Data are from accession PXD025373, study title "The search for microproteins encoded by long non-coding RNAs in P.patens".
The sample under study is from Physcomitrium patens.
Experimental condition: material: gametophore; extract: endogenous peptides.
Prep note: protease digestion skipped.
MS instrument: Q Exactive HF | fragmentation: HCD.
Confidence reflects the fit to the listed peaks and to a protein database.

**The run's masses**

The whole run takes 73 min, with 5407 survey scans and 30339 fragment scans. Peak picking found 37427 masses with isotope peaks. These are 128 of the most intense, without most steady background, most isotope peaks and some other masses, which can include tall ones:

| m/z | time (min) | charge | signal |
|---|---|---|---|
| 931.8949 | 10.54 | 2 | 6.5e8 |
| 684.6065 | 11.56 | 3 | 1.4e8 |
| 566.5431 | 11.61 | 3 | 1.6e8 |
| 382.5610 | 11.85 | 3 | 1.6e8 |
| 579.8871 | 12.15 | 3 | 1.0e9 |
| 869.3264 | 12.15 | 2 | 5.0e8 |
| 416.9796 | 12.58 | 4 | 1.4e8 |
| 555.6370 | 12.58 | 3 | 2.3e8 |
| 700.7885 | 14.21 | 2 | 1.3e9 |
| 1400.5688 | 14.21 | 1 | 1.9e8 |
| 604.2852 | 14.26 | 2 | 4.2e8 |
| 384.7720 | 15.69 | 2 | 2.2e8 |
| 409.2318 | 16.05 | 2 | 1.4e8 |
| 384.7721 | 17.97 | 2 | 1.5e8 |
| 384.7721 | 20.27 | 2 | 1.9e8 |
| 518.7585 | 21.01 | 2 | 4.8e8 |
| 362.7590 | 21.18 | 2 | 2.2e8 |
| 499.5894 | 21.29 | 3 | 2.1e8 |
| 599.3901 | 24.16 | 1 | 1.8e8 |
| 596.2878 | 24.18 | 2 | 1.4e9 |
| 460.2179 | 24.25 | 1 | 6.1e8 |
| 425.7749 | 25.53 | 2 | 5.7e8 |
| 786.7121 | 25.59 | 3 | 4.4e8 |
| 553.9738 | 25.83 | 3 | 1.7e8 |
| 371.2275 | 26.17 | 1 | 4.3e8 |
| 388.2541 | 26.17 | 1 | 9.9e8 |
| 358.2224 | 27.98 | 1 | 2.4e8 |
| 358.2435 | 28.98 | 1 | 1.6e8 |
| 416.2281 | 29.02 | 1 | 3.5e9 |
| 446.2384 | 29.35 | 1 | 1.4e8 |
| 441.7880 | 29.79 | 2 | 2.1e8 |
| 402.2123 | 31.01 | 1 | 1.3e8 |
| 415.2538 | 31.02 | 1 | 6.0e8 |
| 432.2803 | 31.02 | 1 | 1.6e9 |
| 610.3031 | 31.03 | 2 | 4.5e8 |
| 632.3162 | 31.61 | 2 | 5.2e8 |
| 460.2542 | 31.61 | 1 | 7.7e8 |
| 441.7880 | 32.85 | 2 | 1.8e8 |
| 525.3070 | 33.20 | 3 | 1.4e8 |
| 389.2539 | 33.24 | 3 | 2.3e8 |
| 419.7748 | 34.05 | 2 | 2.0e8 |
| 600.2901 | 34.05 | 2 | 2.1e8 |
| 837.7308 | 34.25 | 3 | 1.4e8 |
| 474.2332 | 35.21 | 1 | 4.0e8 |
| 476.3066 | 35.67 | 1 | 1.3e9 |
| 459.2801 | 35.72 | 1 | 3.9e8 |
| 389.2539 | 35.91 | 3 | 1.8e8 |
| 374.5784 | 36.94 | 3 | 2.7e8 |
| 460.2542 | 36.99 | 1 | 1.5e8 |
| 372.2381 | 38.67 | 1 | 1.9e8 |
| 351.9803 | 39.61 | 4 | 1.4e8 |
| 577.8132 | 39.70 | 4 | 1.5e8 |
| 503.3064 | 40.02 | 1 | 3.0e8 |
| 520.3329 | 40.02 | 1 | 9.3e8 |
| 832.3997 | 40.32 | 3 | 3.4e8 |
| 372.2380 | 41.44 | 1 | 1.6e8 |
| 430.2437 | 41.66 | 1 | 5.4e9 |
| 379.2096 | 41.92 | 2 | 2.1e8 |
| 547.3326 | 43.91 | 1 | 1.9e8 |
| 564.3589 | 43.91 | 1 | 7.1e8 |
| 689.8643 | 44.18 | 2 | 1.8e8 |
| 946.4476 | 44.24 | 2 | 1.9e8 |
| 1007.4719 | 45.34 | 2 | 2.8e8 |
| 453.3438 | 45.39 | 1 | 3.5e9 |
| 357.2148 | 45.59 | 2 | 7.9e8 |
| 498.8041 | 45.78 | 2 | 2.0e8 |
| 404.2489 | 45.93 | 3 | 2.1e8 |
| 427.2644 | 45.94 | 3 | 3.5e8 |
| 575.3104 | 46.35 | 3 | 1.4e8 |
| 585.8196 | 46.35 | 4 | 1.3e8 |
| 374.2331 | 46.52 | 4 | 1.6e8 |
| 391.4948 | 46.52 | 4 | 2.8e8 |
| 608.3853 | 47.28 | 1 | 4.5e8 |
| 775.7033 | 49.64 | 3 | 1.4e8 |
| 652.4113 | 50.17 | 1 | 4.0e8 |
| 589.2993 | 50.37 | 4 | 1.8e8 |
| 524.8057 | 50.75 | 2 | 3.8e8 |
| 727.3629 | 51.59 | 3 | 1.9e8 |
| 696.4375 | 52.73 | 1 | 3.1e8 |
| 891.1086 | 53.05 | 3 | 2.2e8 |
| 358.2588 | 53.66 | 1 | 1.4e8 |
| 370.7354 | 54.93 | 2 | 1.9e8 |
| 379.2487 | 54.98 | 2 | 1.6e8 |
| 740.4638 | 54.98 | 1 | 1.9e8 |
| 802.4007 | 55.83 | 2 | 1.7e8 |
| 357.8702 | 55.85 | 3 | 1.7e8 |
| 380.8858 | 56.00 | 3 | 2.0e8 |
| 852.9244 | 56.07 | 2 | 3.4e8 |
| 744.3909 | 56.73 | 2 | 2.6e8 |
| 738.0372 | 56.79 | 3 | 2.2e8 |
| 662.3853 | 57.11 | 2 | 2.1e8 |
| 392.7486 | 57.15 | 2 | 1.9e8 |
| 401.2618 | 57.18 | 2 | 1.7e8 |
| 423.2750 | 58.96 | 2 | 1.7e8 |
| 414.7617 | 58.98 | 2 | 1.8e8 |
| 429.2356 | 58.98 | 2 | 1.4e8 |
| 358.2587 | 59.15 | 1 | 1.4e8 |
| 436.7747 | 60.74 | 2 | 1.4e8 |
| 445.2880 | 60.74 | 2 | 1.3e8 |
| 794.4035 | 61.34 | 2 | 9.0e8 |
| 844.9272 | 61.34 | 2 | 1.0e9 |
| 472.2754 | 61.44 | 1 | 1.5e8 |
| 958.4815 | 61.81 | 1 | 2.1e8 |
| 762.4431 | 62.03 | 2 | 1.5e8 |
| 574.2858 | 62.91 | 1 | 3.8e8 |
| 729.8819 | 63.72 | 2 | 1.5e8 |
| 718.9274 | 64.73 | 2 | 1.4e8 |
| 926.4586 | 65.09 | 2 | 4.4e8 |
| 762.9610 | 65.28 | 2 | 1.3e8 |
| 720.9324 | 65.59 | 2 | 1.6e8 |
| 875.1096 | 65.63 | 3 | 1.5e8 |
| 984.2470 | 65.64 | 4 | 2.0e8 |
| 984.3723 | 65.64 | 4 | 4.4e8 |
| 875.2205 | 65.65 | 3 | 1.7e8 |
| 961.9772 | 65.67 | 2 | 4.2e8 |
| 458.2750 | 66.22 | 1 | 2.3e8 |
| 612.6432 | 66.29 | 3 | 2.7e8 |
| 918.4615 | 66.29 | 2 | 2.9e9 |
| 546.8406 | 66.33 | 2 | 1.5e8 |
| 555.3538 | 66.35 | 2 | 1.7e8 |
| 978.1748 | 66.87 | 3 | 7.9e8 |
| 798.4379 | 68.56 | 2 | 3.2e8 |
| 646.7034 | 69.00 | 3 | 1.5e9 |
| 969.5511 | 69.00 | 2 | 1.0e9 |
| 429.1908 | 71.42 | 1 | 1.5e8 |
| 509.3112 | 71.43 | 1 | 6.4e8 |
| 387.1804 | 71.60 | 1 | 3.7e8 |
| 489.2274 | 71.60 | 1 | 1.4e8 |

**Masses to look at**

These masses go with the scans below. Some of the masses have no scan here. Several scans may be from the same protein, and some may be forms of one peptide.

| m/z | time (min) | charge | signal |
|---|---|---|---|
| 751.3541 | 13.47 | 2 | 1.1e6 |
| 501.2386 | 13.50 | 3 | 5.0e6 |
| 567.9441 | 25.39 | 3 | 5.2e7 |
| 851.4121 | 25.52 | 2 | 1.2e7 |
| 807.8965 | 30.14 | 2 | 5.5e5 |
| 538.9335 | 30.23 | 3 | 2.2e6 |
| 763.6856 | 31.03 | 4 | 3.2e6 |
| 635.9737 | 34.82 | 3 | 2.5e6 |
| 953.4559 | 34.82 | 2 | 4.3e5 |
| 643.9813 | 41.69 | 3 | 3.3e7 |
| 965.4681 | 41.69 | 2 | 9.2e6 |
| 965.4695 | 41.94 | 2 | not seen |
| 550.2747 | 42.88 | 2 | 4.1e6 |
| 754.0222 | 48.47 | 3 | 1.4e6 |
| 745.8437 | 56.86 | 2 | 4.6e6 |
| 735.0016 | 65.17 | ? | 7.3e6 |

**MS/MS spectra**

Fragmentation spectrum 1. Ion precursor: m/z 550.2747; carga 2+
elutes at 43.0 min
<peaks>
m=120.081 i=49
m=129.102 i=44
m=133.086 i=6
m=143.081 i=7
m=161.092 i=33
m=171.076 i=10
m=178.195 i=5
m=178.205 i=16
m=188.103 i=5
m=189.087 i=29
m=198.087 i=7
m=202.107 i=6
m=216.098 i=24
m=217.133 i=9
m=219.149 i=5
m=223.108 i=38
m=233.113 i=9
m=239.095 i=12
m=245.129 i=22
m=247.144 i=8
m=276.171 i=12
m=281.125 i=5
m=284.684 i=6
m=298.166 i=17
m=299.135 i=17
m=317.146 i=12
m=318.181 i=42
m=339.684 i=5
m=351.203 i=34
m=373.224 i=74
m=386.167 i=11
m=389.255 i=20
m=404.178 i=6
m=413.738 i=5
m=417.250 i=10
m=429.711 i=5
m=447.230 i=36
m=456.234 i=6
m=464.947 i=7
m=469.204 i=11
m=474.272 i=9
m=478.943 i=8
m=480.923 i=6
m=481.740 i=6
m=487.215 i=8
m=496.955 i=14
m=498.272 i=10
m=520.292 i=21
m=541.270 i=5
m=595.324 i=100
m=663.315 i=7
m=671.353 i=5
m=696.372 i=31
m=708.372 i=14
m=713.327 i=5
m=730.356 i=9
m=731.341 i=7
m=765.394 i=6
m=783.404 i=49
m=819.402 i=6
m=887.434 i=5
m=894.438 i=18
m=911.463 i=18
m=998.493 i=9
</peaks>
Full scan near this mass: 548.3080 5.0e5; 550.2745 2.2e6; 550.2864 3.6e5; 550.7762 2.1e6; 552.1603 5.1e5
Peaks accounted for: y5 = 595.32; int. PFK = 373.22; imm. F = 120.08; y7 = 783.40; y2 = 223.11; y8-H2O^2 = 447.23; y3 = 351.20; a2 = 161.09; y6 = 696.37; b2 = 189.09; int. SQ = 216.10; int. PF = 245.13; int. PFKF = 520.29; y8 = 911.46; y8-NH3 = 894.44; b3-H2O = 299.14; y5^2 = 298.17; int. FK = 276.17; b3 = 317.15; b4-H2O = 386.17; b2-H2O = 171.08; y4 = 498.27; int. TPFK = 474.27; int. PF-CO = 217.13; y9 = 998.49; b5-H2O = 487.22; b7-H2O = 731.34; int. SQ-H2O = 198.09; b4 = 404.18; y7-H2O = 765.39; y8^2 = 456.23; p-H2O^2 = 541.27; int. SQ-CO = 188.10; y6-H2O^2 = 339.68
First choice: TSQSTPFKFG - 99%
Protein: Uncharacterized protein (LOC112275912, A0A2K1IJ93)

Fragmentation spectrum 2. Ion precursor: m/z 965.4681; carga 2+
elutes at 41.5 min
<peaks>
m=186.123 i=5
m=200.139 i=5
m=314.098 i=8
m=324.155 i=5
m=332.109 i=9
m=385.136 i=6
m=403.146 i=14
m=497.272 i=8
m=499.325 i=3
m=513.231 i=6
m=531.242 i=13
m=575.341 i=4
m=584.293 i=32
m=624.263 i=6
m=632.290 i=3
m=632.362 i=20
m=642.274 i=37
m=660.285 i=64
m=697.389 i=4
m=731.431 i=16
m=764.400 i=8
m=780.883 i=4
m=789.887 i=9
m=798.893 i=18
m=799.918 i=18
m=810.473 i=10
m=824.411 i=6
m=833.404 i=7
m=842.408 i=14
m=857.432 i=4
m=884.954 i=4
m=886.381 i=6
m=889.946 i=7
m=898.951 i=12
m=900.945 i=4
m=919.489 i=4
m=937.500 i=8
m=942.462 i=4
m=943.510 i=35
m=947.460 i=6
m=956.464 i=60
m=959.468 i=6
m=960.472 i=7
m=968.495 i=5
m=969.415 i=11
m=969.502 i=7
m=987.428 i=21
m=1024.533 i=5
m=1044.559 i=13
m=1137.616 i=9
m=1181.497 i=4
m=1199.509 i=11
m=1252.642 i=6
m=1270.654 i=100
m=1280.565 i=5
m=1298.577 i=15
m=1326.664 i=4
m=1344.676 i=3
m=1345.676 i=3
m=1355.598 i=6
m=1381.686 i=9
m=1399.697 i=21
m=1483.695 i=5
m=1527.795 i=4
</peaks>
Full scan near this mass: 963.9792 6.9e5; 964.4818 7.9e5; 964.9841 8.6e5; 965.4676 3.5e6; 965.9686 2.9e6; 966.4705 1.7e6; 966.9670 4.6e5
Peaks accounted for: y12 = 1270.65; b6 = 660.29; p-H2O^2 = 956.46; b6-H2O = 642.27; y9 = 943.51; y13 = 1399.70; b9 = 987.43; y6 = 632.36; y15^2 = 799.92; b15^2 = 798.89; y7 = 731.43; b12 = 1298.58; b4 = 403.15; b16^2 = 842.41; b5 = 531.24; y10 = 1044.56; b17^2 = 898.95; b11 = 1199.51; b9-H2O = 969.42; b15-H2O^2 = 789.89; b3 = 332.11; y13-H2O = 1381.69; b3-H2O = 314.10; int. PDVGK = 497.27; y14^2 = 764.40; b16-H2O^2 = 833.40; b17-H2O^2 = 889.95; b13 = 1355.60; b8 = 886.38; y12-H2O = 1252.64; b4-H2O = 385.14; b5-H2O = 513.23; b12-H2O = 1280.57; int. AK = 200.14; int. GK = 186.12; b14 = 1483.70; y17^2 = 900.95; y5 = 575.34; y16^2 = 857.43; y14 = 1527.80; b11-H2O = 1181.50; a6 = 632.29
First choice: ESDAKEPETPDVGKLSLD - 99%
Protein: Uncharacterized protein (LOC112275912, A0A2K1IJ93)

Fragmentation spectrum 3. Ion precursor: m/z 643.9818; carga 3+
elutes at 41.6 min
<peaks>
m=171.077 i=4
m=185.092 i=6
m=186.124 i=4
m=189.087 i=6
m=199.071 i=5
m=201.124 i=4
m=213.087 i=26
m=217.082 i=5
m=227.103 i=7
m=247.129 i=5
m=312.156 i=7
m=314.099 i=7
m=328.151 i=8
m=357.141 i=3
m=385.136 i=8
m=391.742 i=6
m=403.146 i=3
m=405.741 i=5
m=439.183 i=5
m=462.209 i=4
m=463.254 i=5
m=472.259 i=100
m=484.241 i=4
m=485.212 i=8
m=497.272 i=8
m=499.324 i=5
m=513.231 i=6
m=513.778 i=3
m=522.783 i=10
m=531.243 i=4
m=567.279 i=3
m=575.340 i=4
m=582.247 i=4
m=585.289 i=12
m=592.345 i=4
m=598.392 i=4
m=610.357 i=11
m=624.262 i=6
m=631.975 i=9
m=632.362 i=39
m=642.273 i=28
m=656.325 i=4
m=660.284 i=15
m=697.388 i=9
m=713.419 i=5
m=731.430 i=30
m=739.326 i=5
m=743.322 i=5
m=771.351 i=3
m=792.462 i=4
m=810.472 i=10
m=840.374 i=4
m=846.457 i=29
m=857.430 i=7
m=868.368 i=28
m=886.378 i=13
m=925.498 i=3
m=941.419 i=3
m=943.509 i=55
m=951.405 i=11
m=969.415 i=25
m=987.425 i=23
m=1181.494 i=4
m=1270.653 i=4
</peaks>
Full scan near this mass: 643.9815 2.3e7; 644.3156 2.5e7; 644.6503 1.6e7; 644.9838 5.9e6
Same neutral mass as scan 2, in a different charge state and at about the same time. Shared peaks include scan 2's b8, b9, y5, y6, y7, y9, y12 and y16^2.
Peaks accounted for: y9^2 = 472.26; y9 = 943.51; y6 = 632.36; y7 = 731.43; y8 = 846.46; b6-H2O = 642.27; b8-H2O = 868.37; int. PD = 213.09; b9-H2O = 969.42; b9 = 987.43; b6 = 660.28; b8 = 886.38; int. PDVGKL = 610.36; y10^2 = 522.78; b9-H2O^2 = 485.21; int. PET = 328.15; int. PDVGK = 497.27; b4-H2O = 385.14; b3-H2O = 314.10; int. PDV = 312.16; y16^2 = 857.43; int. EP = 227.10; int. PD-CO = 185.09; b5-H2O = 513.23; a2 = 189.09; y2 = 247.13; y7-H2O = 713.42; y9-H2O^2 = 463.25; b7-H2O = 739.33; b2-H2O = 199.07; b2 = 217.08; b11-H2O = 1181.49; b5 = 531.24; int. KEPE = 484.24; y5 = 575.34; int. GK = 186.12; int. LS = 201.12; y12 = 1270.65; y9-H2O = 925.50; b4 = 403.15; y10-H2O^2 = 513.78
First choice: ESDAKEPETPDVGKLSLD - 99%
Protein: Uncharacterized protein (LOC112275912, A0A2K1IJ93)

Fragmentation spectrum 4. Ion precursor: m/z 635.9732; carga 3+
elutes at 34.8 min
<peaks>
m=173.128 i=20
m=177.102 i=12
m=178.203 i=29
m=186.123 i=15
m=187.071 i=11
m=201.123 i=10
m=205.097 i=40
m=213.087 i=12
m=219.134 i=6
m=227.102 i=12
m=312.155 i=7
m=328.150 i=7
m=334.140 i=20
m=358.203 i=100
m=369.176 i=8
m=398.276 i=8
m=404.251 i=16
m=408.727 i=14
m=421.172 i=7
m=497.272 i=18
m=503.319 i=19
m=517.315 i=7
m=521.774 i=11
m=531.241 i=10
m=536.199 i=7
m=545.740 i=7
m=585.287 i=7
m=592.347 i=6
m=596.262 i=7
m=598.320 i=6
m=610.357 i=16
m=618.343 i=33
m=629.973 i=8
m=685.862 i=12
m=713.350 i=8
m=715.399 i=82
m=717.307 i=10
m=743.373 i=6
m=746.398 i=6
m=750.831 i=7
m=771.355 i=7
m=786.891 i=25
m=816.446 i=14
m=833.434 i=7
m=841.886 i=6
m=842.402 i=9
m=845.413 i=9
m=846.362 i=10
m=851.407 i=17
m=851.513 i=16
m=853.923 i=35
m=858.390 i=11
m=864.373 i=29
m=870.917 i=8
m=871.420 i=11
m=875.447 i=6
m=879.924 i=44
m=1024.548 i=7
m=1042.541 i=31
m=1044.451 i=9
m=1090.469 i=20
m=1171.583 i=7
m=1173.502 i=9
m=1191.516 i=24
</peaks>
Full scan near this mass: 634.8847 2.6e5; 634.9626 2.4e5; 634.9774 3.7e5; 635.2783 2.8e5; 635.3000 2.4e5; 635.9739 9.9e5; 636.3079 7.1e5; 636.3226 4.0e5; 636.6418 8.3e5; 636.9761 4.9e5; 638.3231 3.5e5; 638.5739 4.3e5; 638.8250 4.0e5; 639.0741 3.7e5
Peaks accounted for: y7^2 = 358.20; y7 = 715.40; y17^2 = 879.92; b2 = 205.10; y6 = 618.34; y10 = 1042.54; b8 = 864.37; y15^2 = 786.89; b11 = 1191.52; b3 = 334.14; b10 = 1090.47; y5 = 503.32; int. PDVGK = 497.27; y16^2 = 851.41; int. PDVGKL = 610.36; y4 = 404.25; int. GK = 186.12; y8 = 816.45; y8^2 = 408.73; a2 = 177.10; y13^2 = 685.86; int. EP = 227.10; int. PD = 213.09; y17-H2O^2 M+1 = 871.42; y10^2 = 521.77; int. GE = 187.07; b8-H2O = 846.36; y2-H2O = 201.12; b11-H2O = 1173.50; y16-H2O^2 = 842.40; y17-H2O^2 = 870.92; int. VGKL = 398.28; p-H2O^3 = 629.97; int. PDVG = 369.18; b5 = 536.20; int. PDV = 312.16; int. PET = 328.15; b4 = 421.17; b11^2 = 596.26; y11 = 1171.58; b10^2 = 545.74; y14^2 = 743.37; y2 = 219.13
First choice: FGESDAKEPETPDVGKLS - 99%
Protein: Uncharacterized protein (LOC112275912, A0A2K1IJ93)

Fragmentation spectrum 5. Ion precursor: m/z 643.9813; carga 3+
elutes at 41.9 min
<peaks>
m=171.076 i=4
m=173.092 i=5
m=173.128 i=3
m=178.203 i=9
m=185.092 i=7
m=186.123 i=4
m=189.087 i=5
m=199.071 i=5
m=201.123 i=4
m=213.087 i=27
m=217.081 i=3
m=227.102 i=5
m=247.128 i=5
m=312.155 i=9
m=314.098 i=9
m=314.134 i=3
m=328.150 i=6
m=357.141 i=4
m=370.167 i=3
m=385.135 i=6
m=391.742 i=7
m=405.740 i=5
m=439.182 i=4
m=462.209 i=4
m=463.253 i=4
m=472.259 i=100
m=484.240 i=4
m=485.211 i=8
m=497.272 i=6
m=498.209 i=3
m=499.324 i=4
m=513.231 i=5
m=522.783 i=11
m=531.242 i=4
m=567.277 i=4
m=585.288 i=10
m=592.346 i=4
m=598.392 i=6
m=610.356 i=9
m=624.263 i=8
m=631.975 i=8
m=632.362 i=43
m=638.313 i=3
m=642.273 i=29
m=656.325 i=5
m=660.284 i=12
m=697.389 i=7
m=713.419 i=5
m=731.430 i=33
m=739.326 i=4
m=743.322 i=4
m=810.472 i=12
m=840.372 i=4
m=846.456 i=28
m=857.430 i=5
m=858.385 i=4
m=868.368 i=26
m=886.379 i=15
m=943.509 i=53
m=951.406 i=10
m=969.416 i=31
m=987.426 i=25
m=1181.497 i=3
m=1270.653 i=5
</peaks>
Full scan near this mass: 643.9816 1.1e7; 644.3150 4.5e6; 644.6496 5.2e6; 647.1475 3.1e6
Same neutral mass as scan 2, at another charge and at about the same time. The peaks in common include that scan's b6, b8, b9, y6, y7, y9, y12 and y16^2.
Peaks accounted for: y9^2 = 472.26; y9 = 943.51; y6 = 632.36; y7 = 731.43; b9-H2O = 969.42; b6-H2O = 642.27; y8 = 846.46; int. PD = 213.09; b8-H2O = 868.37; b9 = 987.43; b8 = 886.38; b6 = 660.28; y10^2 = 522.78; int. PDVGKL = 610.36; int. PDV = 312.16; b3-H2O = 314.10; b9-H2O^2 = 485.21; int. PD-CO = 185.09; b4-H2O = 385.14; int. PET = 328.15; int. PDVGK = 497.27; b5-H2O = 513.23; int. EP = 227.10; a2 = 189.09; y7-H2O = 713.42; b2-H2O = 199.07; y16^2 = 857.43; y2 = 247.13; y12 = 1270.65; int. KEPE = 484.24; b5 = 531.24; int. LS = 201.12; b7-H2O = 739.33; a8 = 858.39; y9-H2O^2 = 463.25; int. GK = 186.12; b2 = 217.08; b7-H2O^2 = 370.17; int. LS-CO = 173.13; b11-H2O = 1181.50; int. TPD = 314.13
First choice: ESDAKEPETPDVGKLSLD - 99%
Protein: Uncharacterized protein (LOC112275912, A0A2K1IJ93)

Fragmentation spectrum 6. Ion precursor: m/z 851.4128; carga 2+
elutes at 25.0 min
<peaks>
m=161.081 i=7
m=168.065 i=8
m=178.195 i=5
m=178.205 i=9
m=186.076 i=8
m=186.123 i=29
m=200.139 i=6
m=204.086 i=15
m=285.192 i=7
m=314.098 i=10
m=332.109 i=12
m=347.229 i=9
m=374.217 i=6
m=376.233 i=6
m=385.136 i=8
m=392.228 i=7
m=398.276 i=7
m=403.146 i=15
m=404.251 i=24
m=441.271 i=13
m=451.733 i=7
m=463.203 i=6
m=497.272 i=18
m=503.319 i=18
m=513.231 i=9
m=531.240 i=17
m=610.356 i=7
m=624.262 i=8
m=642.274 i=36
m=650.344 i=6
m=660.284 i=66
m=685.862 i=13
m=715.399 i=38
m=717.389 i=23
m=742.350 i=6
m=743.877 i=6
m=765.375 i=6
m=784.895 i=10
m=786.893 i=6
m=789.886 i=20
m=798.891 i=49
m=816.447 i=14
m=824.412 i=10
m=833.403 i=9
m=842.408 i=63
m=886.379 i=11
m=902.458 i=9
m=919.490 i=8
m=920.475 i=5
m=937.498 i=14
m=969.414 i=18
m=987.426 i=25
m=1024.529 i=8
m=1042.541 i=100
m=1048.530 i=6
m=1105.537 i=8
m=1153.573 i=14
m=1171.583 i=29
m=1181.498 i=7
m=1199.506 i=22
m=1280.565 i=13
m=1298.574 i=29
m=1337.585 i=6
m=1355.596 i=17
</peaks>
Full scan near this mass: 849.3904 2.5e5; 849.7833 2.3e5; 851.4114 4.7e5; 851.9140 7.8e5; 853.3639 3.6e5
Against scan 4, the neutral mass is about 204.09 Da lighter. Shared peaks include scan 4's y4, y5, y7, y8, y10, y11, y13^2 and y15^2. Shifted by that mass: that scan's b5 to 332.11 (b3 here), b8 to 660.28 (b6 here), b10 to 886.38 (b8 here), b11 to 987.43 (b9 here).
Peaks accounted for: y10 = 1042.54; b6 = 660.28; p-H2O^2 = 842.41; b15^2 = 798.89; y7 = 715.40; b6-H2O = 642.27; b12 = 1298.57; y11 = 1171.58; int. GK = 186.12; b9 = 987.43; y4 = 404.25; b11 = 1199.51; b15-H2O^2 = 789.89; int. PDVGK = 497.27; y5 = 503.32; b9-H2O = 969.41; b13 = 1355.60; b5 = 531.24; b4 = 403.15; y8 = 816.45; y11-H2O = 1153.57; y13^2 = 685.86; b12-H2O = 1280.57; b3 = 332.11; b8 = 886.38; b3-H2O = 314.10; b5-H2O = 513.23; y3 = 347.23; y10-H2O = 1024.53; b4-H2O = 385.14; b11-H2O = 1181.50; int. VGKL = 398.28; int. VGK = 285.19; int. PDVGKL = 610.36; y12^2 = 650.34; b13-H2O = 1337.59; y15^2 = 786.89; int. AK = 200.14; b14^2 = 742.35
First choice: ESDAKEPETPDVGKLS - 99%
Protein: Uncharacterized protein (LOC112275912, A0A2K1IJ93)

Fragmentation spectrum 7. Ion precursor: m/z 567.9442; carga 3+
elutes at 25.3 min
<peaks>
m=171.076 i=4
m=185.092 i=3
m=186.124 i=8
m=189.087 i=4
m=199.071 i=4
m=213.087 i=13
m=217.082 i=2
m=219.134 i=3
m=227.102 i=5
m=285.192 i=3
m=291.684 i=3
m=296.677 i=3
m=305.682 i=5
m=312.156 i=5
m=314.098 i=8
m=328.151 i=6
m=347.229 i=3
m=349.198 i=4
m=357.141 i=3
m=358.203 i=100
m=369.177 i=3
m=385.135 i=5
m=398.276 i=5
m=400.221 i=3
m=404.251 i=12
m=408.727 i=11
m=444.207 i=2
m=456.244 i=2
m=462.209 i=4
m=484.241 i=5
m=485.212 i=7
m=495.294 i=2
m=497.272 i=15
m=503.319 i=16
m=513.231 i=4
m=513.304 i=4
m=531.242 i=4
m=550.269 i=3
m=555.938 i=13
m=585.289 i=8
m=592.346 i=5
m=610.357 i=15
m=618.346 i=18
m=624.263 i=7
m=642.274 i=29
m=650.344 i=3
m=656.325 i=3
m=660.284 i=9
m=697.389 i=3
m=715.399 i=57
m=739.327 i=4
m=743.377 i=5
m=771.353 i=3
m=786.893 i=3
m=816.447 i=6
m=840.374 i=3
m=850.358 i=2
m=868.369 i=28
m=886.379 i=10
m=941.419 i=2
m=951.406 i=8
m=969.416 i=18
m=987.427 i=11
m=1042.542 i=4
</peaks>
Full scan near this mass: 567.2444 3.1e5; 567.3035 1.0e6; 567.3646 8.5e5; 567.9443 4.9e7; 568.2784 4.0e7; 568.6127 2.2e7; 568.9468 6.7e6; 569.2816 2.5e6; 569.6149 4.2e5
The same neutral mass as scan 6, in a different charge state and at about the same time. The peaks in common include that scan's y3, y4, y5, y7, y8, y10, y12^2 and y15^2.
Peaks accounted for: y7^2 = 358.20; y7 = 715.40; b6-H2O = 642.27; b8-H2O = 868.37; y6 = 618.35; b9-H2O = 969.42; y5 = 503.32; int. PDVGKL = 610.36; int. PDVGK = 497.27; int. PD = 213.09; y4 = 404.25; y8^2 = 408.73; b9 = 987.43; b8 = 886.38; b6 = 660.28; int. GK = 186.12; b3-H2O = 314.10; b9-H2O^2 = 485.21; int. PET = 328.15; y8 = 816.45; y14^2 = 743.38; b4-H2O = 385.14; int. PDV = 312.16; int. VGKL = 398.28; int. EP = 227.10; int. KEPE = 484.24; b7-H2O = 739.33; b5-H2O = 513.23; y10 = 1042.54; y7-H2O^2 = 349.20; a2 = 189.09; b2-H2O = 199.07; b5 = 531.24; y3 = 347.23; int. VGK = 285.19; y15^2 = 786.89; int. PDVG = 369.18; y2 = 219.13; int. PD-CO = 185.09; int. DVGK = 400.22; y12^2 = 650.34; y7-H2O = 697.39; b2 = 217.08; int. DAKE = 444.21
First choice: ESDAKEPETPDVGKLS - 99%
Protein: Uncharacterized protein (LOC112275912, A0A2K1IJ93)

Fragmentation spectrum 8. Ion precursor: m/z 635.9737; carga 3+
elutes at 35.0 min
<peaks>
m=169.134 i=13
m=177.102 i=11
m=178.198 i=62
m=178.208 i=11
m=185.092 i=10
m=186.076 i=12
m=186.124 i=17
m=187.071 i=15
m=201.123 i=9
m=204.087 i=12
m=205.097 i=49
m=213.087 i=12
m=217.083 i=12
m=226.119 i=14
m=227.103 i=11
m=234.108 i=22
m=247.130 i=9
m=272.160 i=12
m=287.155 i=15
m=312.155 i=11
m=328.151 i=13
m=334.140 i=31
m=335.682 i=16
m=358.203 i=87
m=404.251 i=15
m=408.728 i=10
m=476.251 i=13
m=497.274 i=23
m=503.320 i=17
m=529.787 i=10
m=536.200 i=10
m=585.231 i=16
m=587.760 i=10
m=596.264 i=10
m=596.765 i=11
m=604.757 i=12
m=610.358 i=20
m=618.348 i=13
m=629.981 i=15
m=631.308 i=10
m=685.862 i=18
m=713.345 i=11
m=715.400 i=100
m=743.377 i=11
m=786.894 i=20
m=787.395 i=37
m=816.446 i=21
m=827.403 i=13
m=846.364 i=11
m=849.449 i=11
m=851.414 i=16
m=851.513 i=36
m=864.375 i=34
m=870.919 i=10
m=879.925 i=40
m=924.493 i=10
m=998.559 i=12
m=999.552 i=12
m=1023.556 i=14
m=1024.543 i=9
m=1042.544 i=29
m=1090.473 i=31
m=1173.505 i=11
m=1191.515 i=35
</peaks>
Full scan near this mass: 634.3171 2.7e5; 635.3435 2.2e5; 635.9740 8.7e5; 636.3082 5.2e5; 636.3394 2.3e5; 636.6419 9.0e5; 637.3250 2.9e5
The same precursor as scan 4 and at about the same time. The peaks in common include that scan's y8, y8^2, y10, y13^2, y14^2, y15^2, y16^2 and y17^2.
Peaks accounted for: y7 = 715.40; y7^2 = 358.20; b2 = 205.10; y17^2 = 879.93; y15^2 M+1 = 787.40; b11 = 1191.52; b8 = 864.38; b10 = 1090.47; b3 = 334.14; y10 = 1042.54; int. PDVGK = 497.27; y8 = 816.45; int. PDVGKL = 610.36; y15^2 = 786.89; y13^2 = 685.86; y5 = 503.32; int. GK = 186.12; y16^2 = 851.41; y4 = 404.25; int. GE = 187.07; y6 = 618.35; int. PET = 328.15; int. PD = 213.09; int. ES = 217.08; b8-H2O = 846.36; int. EP = 227.10; b11-H2O = 1173.51; y14^2 = 743.38; a2 = 177.10; b11^2 M+1 = 596.77; int. PDV = 312.16; y8^2 = 408.73; int. PD-CO = 185.09; b5 = 536.20; b11^2 = 596.26; y17-H2O^2 = 870.92; y2-H2O = 201.12
First choice: FGESDAKEPETPDVGKLS - 99%
Protein: Uncharacterized protein (LOC112275912, A0A2K1IJ93)

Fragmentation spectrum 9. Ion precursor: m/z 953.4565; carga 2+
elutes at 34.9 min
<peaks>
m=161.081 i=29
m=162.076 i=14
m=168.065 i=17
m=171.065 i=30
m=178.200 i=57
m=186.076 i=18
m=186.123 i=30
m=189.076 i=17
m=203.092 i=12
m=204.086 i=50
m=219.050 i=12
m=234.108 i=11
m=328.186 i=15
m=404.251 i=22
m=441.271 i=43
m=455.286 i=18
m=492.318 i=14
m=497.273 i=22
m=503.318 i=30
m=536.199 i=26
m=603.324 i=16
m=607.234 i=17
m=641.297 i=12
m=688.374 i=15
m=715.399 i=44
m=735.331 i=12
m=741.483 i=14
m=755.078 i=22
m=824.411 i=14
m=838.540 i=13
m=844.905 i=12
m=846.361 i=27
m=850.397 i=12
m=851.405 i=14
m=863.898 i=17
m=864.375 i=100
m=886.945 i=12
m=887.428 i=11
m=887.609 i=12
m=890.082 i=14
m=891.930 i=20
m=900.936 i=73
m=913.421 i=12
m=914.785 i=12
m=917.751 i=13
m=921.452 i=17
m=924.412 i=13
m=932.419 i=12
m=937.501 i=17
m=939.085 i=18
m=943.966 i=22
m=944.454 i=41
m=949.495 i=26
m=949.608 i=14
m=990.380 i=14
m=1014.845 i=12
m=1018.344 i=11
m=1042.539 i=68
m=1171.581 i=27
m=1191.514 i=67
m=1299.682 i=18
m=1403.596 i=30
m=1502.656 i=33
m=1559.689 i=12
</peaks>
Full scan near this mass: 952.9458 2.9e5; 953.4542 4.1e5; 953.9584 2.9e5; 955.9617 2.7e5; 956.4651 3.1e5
The same neutral mass as scan 4, in a different charge state and at about the same time. Recurring here: that scan's b8, b11, y4, y5, y7, y10, y11 and y16^2.
Peaks accounted for: b8 = 864.38; b17^2 = 900.94; y10 = 1042.54; b11 = 1191.51; y7 = 715.40; p-H2O^2 = 944.45; b14 = 1502.66; y5 = 503.32; int. GK = 186.12; b13 = 1403.60; y11 = 1171.58; b8-H2O = 846.36; b5 = 536.20; y4 = 404.25; int. PDVGK = 497.27; b17-H2O^2 = 891.93; y12 = 1299.68; b6 = 607.23; y16^2 = 851.41; b7 = 735.33; b15 = 1559.69
First choice: FGESDAKEPETPDVGKLS - 99%
Protein: Uncharacterized protein (LOC112275912, A0A2K1IJ93)

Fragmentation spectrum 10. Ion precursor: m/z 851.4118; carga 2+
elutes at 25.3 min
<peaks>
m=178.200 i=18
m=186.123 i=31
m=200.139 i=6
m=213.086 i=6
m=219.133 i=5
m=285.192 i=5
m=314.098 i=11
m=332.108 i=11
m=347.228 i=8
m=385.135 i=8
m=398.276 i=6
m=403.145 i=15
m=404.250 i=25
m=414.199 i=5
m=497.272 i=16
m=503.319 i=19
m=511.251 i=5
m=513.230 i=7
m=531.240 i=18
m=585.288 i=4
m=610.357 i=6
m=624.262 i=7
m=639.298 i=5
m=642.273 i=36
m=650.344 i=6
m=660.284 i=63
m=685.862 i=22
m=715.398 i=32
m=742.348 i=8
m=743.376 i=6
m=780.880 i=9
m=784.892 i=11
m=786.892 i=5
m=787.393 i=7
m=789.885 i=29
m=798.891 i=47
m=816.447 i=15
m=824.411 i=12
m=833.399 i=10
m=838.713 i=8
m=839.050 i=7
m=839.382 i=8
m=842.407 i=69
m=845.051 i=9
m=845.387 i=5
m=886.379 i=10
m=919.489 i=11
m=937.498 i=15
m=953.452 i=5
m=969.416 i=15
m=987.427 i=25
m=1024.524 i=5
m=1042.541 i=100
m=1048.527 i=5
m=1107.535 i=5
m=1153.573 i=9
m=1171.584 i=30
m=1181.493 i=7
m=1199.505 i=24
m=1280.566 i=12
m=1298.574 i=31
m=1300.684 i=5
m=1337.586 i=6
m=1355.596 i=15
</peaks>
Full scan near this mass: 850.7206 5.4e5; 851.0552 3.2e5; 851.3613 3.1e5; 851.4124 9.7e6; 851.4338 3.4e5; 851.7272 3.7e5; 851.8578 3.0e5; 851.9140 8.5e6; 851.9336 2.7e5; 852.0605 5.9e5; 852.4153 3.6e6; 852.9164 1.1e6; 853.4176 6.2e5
Same neutral mass as scan 7, at another charge and at about the same time. The peaks in common include that scan's y4, y5, y7, y8, y10, y12^2, y14^2 and y15^2.
Peaks accounted for: y10 = 1042.54; p-H2O^2 = 842.41; b6 = 660.28; b15^2 = 798.89; b6-H2O = 642.27; y7 = 715.40; b12 = 1298.57; int. GK = 186.12; y11 = 1171.58; b15-H2O^2 = 789.89; b9 = 987.43; y4 = 404.25; b11 = 1199.51; y13^2 = 685.86; y5 = 503.32; b5 = 531.24; int. PDVGK = 497.27; b9-H2O = 969.42; y8 = 816.45; b13 = 1355.60; b4 = 403.15; b12-H2O = 1280.57; b3 = 332.11; b3-H2O = 314.10; b8 = 886.38; y11-H2O = 1153.57; y3 = 347.23; b14^2 = 742.35; b4-H2O = 385.14; b11-H2O = 1181.49; y15^2 M+1 = 787.39; b5-H2O = 513.23; y14^2 = 743.38; y12^2 = 650.34; b13-H2O = 1337.59; int. PDVGKL = 610.36; int. AK = 200.14; int. VGKL = 398.28; int. PD = 213.09; int. VGK = 285.19; int. PETPDV = 639.30; y10-H2O = 1024.52; y2 = 219.13; y15^2 = 786.89
First choice: ESDAKEPETPDVGKLS - 99%
Protein: Uncharacterized protein (LOC112275912, A0A2K1IJ93)

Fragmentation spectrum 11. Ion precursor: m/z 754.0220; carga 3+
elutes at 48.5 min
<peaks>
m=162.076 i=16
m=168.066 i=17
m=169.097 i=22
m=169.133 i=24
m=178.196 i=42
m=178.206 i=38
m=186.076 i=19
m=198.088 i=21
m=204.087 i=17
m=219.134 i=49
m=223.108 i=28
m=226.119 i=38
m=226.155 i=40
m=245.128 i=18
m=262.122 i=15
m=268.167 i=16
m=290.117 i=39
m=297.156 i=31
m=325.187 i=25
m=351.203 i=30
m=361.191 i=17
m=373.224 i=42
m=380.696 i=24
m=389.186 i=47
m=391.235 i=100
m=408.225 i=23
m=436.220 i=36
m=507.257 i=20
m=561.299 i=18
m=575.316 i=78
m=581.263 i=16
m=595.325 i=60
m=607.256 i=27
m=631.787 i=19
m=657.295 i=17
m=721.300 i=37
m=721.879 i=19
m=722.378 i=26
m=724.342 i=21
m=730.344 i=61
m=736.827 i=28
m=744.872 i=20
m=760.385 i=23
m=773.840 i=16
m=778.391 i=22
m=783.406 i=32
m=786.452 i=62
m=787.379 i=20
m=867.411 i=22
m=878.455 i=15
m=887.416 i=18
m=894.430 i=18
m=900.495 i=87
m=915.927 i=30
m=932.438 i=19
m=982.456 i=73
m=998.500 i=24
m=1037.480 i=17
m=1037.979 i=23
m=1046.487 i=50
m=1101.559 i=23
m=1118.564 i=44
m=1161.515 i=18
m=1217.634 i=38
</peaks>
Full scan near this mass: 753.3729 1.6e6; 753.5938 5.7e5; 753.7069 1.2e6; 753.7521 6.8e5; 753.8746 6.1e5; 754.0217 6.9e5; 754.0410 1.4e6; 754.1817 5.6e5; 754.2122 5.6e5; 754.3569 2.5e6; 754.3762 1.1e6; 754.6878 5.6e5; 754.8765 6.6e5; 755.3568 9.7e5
Against scan 1, this peptide measures about 1160.51 Da heavier. Shared peaks include scan 1's y2, y3, y5, y7 and y9.
Peaks accounted for: y17^2 = 982.46; y19^3 = 730.34; y5 = 595.33; y18^2 = 1046.49; int. PFK = 373.22; y7 = 783.41; b3 = 297.16; y3 = 351.20; y2 = 223.11; y9 = 998.50; y18-NH3^2 = 1037.98; b2 = 169.10; y15^2 = 867.41; b11^2 = 631.79; b10 = 1161.52; y8-NH3 = 894.43; y18-H2O^2 = 1037.48; b14-H2O^2 = 773.84; b10^2 = 581.26
First choice: APQTESRDFETSQSTPFKFG - 90%
Protein: Uncharacterized protein (LOC112275912, A0A2K1IJ93)

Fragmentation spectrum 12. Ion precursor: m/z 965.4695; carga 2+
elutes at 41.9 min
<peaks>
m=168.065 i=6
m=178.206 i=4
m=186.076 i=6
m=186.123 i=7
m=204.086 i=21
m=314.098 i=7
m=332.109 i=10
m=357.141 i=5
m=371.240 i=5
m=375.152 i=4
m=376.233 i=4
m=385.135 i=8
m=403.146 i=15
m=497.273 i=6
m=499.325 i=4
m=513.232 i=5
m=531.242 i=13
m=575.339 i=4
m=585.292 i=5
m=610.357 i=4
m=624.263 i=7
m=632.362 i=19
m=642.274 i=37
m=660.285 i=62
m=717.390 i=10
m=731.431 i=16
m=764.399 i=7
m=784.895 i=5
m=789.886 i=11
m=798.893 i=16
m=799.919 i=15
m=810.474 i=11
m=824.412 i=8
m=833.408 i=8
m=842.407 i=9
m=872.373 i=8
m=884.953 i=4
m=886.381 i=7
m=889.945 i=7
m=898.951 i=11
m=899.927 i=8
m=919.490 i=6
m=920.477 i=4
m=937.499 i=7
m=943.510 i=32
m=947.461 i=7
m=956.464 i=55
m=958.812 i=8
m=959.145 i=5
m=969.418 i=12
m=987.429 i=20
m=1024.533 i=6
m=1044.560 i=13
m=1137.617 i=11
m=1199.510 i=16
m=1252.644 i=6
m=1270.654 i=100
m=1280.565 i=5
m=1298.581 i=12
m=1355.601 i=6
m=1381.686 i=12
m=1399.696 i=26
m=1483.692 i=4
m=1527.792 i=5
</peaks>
The same neutral mass as scan 3, at another charge and at about the same time. The peaks in common include scan 3's b6, b8, b9, y5, y6, y7, y9 and y12.
Peaks accounted for: y12 = 1270.65; b6 = 660.29; p-H2O^2 = 956.46; b6-H2O = 642.27; y9 = 943.51; y13 = 1399.70; b9 = 987.43; y6 = 632.36; y7 = 731.43; b15^2 = 798.89; b11 = 1199.51; y15^2 = 799.92; b4 = 403.15; y10 = 1044.56; b5 = 531.24; b9-H2O = 969.42; y13-H2O = 1381.69; b12 = 1298.58; b15-H2O^2 = 789.89; b17^2 = 898.95; b3 = 332.11; b16^2 = 842.41; b4-H2O = 385.14; b16-H2O^2 = 833.41; b8 = 886.38; b3-H2O = 314.10; y14^2 = 764.40; b17-H2O^2 = 889.95; int. GK = 186.12; y12-H2O = 1252.64; b13 = 1355.60; int. PDVGK = 497.27; b5-H2O = 513.23; y14 = 1527.79; b12-H2O = 1280.57; b14 = 1483.69; y5 = 575.34; int. PDVGKL = 610.36; a4 = 375.15
First choice: ESDAKEPETPDVGKLSLD - 99%
Protein: Uncharacterized protein (LOC112275912, A0A2K1IJ93)

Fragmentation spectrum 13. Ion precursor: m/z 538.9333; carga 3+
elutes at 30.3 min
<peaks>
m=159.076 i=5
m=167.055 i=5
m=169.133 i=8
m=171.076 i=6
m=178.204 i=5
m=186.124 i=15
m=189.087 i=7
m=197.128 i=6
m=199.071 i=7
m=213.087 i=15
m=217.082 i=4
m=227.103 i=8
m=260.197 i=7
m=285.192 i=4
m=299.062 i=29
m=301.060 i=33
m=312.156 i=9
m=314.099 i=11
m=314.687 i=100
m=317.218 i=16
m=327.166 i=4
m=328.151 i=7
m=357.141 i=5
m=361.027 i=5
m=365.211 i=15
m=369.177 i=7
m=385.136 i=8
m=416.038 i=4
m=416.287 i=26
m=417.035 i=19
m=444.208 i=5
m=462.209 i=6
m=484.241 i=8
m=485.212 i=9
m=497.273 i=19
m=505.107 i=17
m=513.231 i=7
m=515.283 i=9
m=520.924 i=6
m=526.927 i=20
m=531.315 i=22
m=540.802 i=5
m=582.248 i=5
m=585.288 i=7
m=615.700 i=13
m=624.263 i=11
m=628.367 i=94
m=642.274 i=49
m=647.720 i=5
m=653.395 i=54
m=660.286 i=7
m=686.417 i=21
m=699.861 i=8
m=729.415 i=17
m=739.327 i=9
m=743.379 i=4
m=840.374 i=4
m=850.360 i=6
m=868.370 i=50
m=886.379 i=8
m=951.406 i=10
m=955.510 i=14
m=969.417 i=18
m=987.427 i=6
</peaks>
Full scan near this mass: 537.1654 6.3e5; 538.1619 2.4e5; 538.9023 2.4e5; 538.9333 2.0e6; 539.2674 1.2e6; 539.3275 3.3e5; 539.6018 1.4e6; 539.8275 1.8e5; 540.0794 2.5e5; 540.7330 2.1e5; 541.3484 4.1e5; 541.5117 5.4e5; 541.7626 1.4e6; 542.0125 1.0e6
Relative to scan 10, this peptide measures about 87.03 Da lighter. Shared peaks include that scan's b6, b8 and b9. Shifted by that mass: scan 10's y3 to 260.20 (y2 here), y4 to 317.22 (y3 here), y5 to 416.29 (y4 here), y7 to 628.37 (y6 here), y8 to 729.42 (y7 here).
Peaks accounted for: y6^2 = 314.69; y6 = 628.37; b8-H2O = 868.37; b6-H2O = 642.27; y4 = 416.29; y5 = 531.32; int. PDVGK = 497.27; b9-H2O = 969.42; y7 = 729.42; y3 = 317.22; y7^2 = 365.21; int. GK = 186.12; int. PD = 213.09; y9 = 955.51; b3-H2O = 314.10; int. PDV = 312.16; b9-H2O^2 = 485.21; b7-H2O = 739.33; b4-H2O = 385.14; y13^2 = 699.86; int. KEPE = 484.24; b8 = 886.38; int. EP = 227.10; b6 = 660.29; b2-H2O = 199.07; y2 = 260.20; int. PDVG = 369.18; int. PET = 328.15; b5-H2O = 513.23; a2 = 189.09; b9 = 987.43; int. DAKE = 444.21; b2 = 217.08; int. VGK = 285.19; y14^2 = 743.38
First choice: ESDAKEPETPDVGKL - 99%
Protein: Uncharacterized protein (LOC112275912, A0A2K1IJ93)

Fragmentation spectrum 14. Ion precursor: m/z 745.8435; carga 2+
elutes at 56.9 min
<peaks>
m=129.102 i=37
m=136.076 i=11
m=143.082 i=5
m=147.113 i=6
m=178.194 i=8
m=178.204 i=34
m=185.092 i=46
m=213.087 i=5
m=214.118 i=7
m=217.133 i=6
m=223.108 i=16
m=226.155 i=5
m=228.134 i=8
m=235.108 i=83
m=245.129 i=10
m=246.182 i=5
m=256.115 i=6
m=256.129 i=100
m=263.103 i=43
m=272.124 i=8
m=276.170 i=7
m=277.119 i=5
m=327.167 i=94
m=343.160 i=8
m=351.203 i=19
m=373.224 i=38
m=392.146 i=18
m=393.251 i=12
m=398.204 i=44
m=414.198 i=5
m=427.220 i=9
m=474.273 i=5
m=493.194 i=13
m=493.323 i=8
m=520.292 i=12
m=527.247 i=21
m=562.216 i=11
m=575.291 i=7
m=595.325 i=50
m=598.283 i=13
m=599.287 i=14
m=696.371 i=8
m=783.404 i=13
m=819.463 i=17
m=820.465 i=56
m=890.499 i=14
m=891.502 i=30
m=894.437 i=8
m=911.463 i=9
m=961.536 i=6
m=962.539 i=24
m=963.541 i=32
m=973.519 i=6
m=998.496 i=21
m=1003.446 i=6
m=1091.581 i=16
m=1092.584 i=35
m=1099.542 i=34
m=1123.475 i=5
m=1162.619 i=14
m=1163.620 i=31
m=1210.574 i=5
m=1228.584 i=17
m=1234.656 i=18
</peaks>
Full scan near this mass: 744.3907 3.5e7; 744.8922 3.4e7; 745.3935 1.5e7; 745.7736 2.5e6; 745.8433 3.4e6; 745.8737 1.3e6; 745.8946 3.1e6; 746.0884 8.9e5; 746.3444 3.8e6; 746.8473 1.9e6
Against scan 1, this peptide measures about 391.14 Da heavier. Recurring here: that scan's y2, y3, y5, y6, y7, y8 and y9.
Peaks accounted for: a2 = 235.11; y5 = 595.33; b2 = 263.10; int. PFK = 373.22; y10 = 1099.54; y9 = 998.50; y3 = 351.20; b3 = 392.15; y11 = 1228.58; y2 = 223.11; b4 = 493.19; y7 = 783.40; int. PFKF = 520.29; b5-H2O = 562.22; y8 = 911.46; y6 = 696.37; y8-NH3 = 894.44; int. QSTP = 414.20; int. TPFK = 474.27; y11-H2O = 1210.57
First choice: DFETSQSTPFKFG - 99%
Protein: Uncharacterized protein (LOC112275912, A0A2K1IJ93)

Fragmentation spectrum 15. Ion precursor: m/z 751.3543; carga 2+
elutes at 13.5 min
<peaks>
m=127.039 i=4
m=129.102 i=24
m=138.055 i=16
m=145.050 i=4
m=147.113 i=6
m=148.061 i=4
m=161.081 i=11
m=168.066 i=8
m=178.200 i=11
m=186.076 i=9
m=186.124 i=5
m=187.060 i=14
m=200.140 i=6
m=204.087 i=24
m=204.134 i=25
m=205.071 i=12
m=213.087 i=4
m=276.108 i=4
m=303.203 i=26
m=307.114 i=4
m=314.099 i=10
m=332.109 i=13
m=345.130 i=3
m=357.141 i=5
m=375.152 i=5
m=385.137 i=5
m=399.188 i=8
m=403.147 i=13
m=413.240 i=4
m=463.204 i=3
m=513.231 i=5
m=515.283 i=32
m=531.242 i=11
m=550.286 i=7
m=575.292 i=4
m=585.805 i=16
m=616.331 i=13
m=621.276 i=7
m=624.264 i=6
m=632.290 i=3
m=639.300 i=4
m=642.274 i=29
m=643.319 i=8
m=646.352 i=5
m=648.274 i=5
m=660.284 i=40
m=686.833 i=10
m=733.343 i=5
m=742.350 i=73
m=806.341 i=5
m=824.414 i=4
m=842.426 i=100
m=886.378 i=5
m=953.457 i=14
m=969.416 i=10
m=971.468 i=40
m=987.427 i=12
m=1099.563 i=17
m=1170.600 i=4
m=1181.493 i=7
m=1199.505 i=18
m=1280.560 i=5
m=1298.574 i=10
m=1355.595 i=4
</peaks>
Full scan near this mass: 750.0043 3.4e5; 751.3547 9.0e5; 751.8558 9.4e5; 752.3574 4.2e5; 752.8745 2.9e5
Compared with scan 13, this peptide measures about 113.08 Da lighter. The peaks in common include scan 13's b6, b8 and b9. Shifted by that mass: scan 13's y2 to 147.11 (y1 here), y3 to 204.13 (y2 here), y4 to 303.20 (y3 here), y6 to 515.28 (y5 here), y7 to 616.33 (y6 here).
Peaks accounted for: y8 = 842.43; p-H2O^2 = 742.35; y9 = 971.47; b6 = 660.28; y5 = 515.28; b6-H2O = 642.27; y3 = 303.20; y2 = 204.13; y1-H2O = 129.10; b11 = 1199.51; y10 = 1099.56; y11^2 = 585.81; y9-H2O = 953.46; b3 = 332.11; y6 = 616.33; b4 = 403.15; b9 = 987.43; b5 = 531.24; b12 = 1298.57; b3-H2O = 314.10; y13^2 = 686.83; b9-H2O = 969.42; y12^2 = 643.32; y10^2 = 550.29; b11-H2O = 1181.49; int. AK = 200.14; y1 = 147.11; b4-H2O = 385.14; b12-H2O = 1280.56; y2-H2O = 186.12; b8 = 886.38; b5-H2O = 513.23; a4 = 375.15; y8-H2O = 824.41; int. PD = 213.09; b13 = 1355.60; y11 = 1170.60; int. PETPDV = 639.30; a6 = 632.29
First choice: ESDAKEPETPDVGK - 99%
Protein: Uncharacterized protein (LOC112275912, A0A2K1IJ93)

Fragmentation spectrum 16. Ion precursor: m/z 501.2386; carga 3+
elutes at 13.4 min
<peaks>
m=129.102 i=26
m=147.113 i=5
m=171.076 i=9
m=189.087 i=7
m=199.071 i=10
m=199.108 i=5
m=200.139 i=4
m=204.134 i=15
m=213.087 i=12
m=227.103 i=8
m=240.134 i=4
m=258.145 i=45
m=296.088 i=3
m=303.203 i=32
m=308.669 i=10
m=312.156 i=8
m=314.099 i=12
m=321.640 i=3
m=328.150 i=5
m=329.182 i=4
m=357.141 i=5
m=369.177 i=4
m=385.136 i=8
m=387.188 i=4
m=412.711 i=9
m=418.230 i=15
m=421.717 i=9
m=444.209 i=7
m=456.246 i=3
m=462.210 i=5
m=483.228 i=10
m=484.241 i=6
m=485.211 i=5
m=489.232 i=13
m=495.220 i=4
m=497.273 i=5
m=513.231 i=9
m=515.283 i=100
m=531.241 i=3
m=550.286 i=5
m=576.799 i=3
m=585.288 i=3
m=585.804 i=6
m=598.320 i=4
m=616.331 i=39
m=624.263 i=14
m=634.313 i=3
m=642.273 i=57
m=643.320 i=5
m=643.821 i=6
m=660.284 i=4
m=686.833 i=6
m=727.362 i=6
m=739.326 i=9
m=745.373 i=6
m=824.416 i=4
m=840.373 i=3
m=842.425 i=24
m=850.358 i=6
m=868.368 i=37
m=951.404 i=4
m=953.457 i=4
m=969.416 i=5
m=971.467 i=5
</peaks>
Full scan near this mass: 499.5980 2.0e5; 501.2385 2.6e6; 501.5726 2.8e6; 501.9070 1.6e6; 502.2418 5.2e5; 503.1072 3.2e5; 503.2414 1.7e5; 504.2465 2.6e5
The same neutral mass as scan 15, at another charge and at about the same time. The peaks in common include scan 15's y5, y6, y8, y9, y10^2, y11^2, y12^2 and y13^2.
Peaks accounted for: y5 = 515.28; b6-H2O = 642.27; y5^2 = 258.15; y6 = 616.33; b8-H2O = 868.37; y3 = 303.20; y1-H2O = 129.10; y8 = 842.43; y4 = 418.23; y2 = 204.13; b3-H2O = 314.10; int. PD = 213.09; y6^2 = 308.67; b2-H2O = 199.07; b7-H2O = 739.33; y8-H2O^2 = 412.71; b5-H2O = 513.23; y8^2 = 421.72; b4-H2O = 385.14; int. EP = 227.10; int. PDV = 312.16; a2 = 189.09; int. DAKE = 444.21; y12^2 M+1 = 643.82; y7-H2O = 727.36; y13^2 = 686.83; y7 = 745.37; int. KEPE = 484.24; y11^2 = 585.80; b9-H2O = 969.42; y9 = 971.47; y10^2 = 550.29; y1 = 147.11; int. TP = 199.11; int. PET = 328.15; y5-H2O = 497.27; b9-H2O^2 = 485.21; y12^2 = 643.32; int. AK = 200.14; int. PDVG = 369.18; int. AKE = 329.18; y8-H2O = 824.42; b6 = 660.28; y6-H2O = 598.32; y9-H2O = 953.46; y12-H2O^2 = 634.31; b5 = 531.24; y11-H2O^2 = 576.80; b6-H2O^2 = 321.64
First choice: ESDAKEPETPDVGK - 99%
Protein: Uncharacterized protein (LOC112275912, A0A2K1IJ93)

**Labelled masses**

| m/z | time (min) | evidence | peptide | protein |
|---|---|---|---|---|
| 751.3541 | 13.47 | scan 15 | ESDAKEPETPDVGK | Uncharacterized protein (A0A2K1IJ93) |
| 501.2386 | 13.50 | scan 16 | ESDAKEPETPDVGK | Uncharacterized protein (A0A2K1IJ93) |
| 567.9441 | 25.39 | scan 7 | ESDAKEPETPDVGKLS | Uncharacterized protein (A0A2K1IJ93) |
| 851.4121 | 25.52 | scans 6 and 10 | ESDAKEPETPDVGKLS | Uncharacterized protein (A0A2K1IJ93) |
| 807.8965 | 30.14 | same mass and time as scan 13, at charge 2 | ESDAKEPETPDVGKL | Uncharacterized protein (A0A2K1IJ93) |
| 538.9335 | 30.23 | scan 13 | ESDAKEPETPDVGKL | Uncharacterized protein (A0A2K1IJ93) |
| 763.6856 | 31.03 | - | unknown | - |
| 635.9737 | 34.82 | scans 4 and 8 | FGESDAKEPETPDVGKLS | Uncharacterized protein (A0A2K1IJ93) |
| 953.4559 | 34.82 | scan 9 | FGESDAKEPETPDVGKLS | Uncharacterized protein (A0A2K1IJ93) |
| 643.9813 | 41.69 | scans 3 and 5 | ESDAKEPETPDVGKLSLD | Uncharacterized protein (A0A2K1IJ93) |
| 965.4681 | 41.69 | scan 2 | ESDAKEPETPDVGKLSLD | Uncharacterized protein (A0A2K1IJ93) |
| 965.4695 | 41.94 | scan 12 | ESDAKEPETPDVGKLSLD | Uncharacterized protein (A0A2K1IJ93) |
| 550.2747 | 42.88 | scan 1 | TSQSTPFKFG | Uncharacterized protein (A0A2K1IJ93) |
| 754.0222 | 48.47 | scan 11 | APQTESRDFETSQSTPFKFG | Uncharacterized protein (A0A2K1IJ93) |
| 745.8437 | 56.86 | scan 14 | DFETSQSTPFKFG | Uncharacterized protein (A0A2K1IJ93) |
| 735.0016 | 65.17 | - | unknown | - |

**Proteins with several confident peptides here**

- Scans 1, 2, 3, 4, 5, 6, 7, 8, 9, 10, 11, 12, 13, 14, 15 and 16: 8 peptides of Uncharacterized protein (LOC112275912, A0A2K1IJ93). These scans cover residues 110-147 of its 516 residues.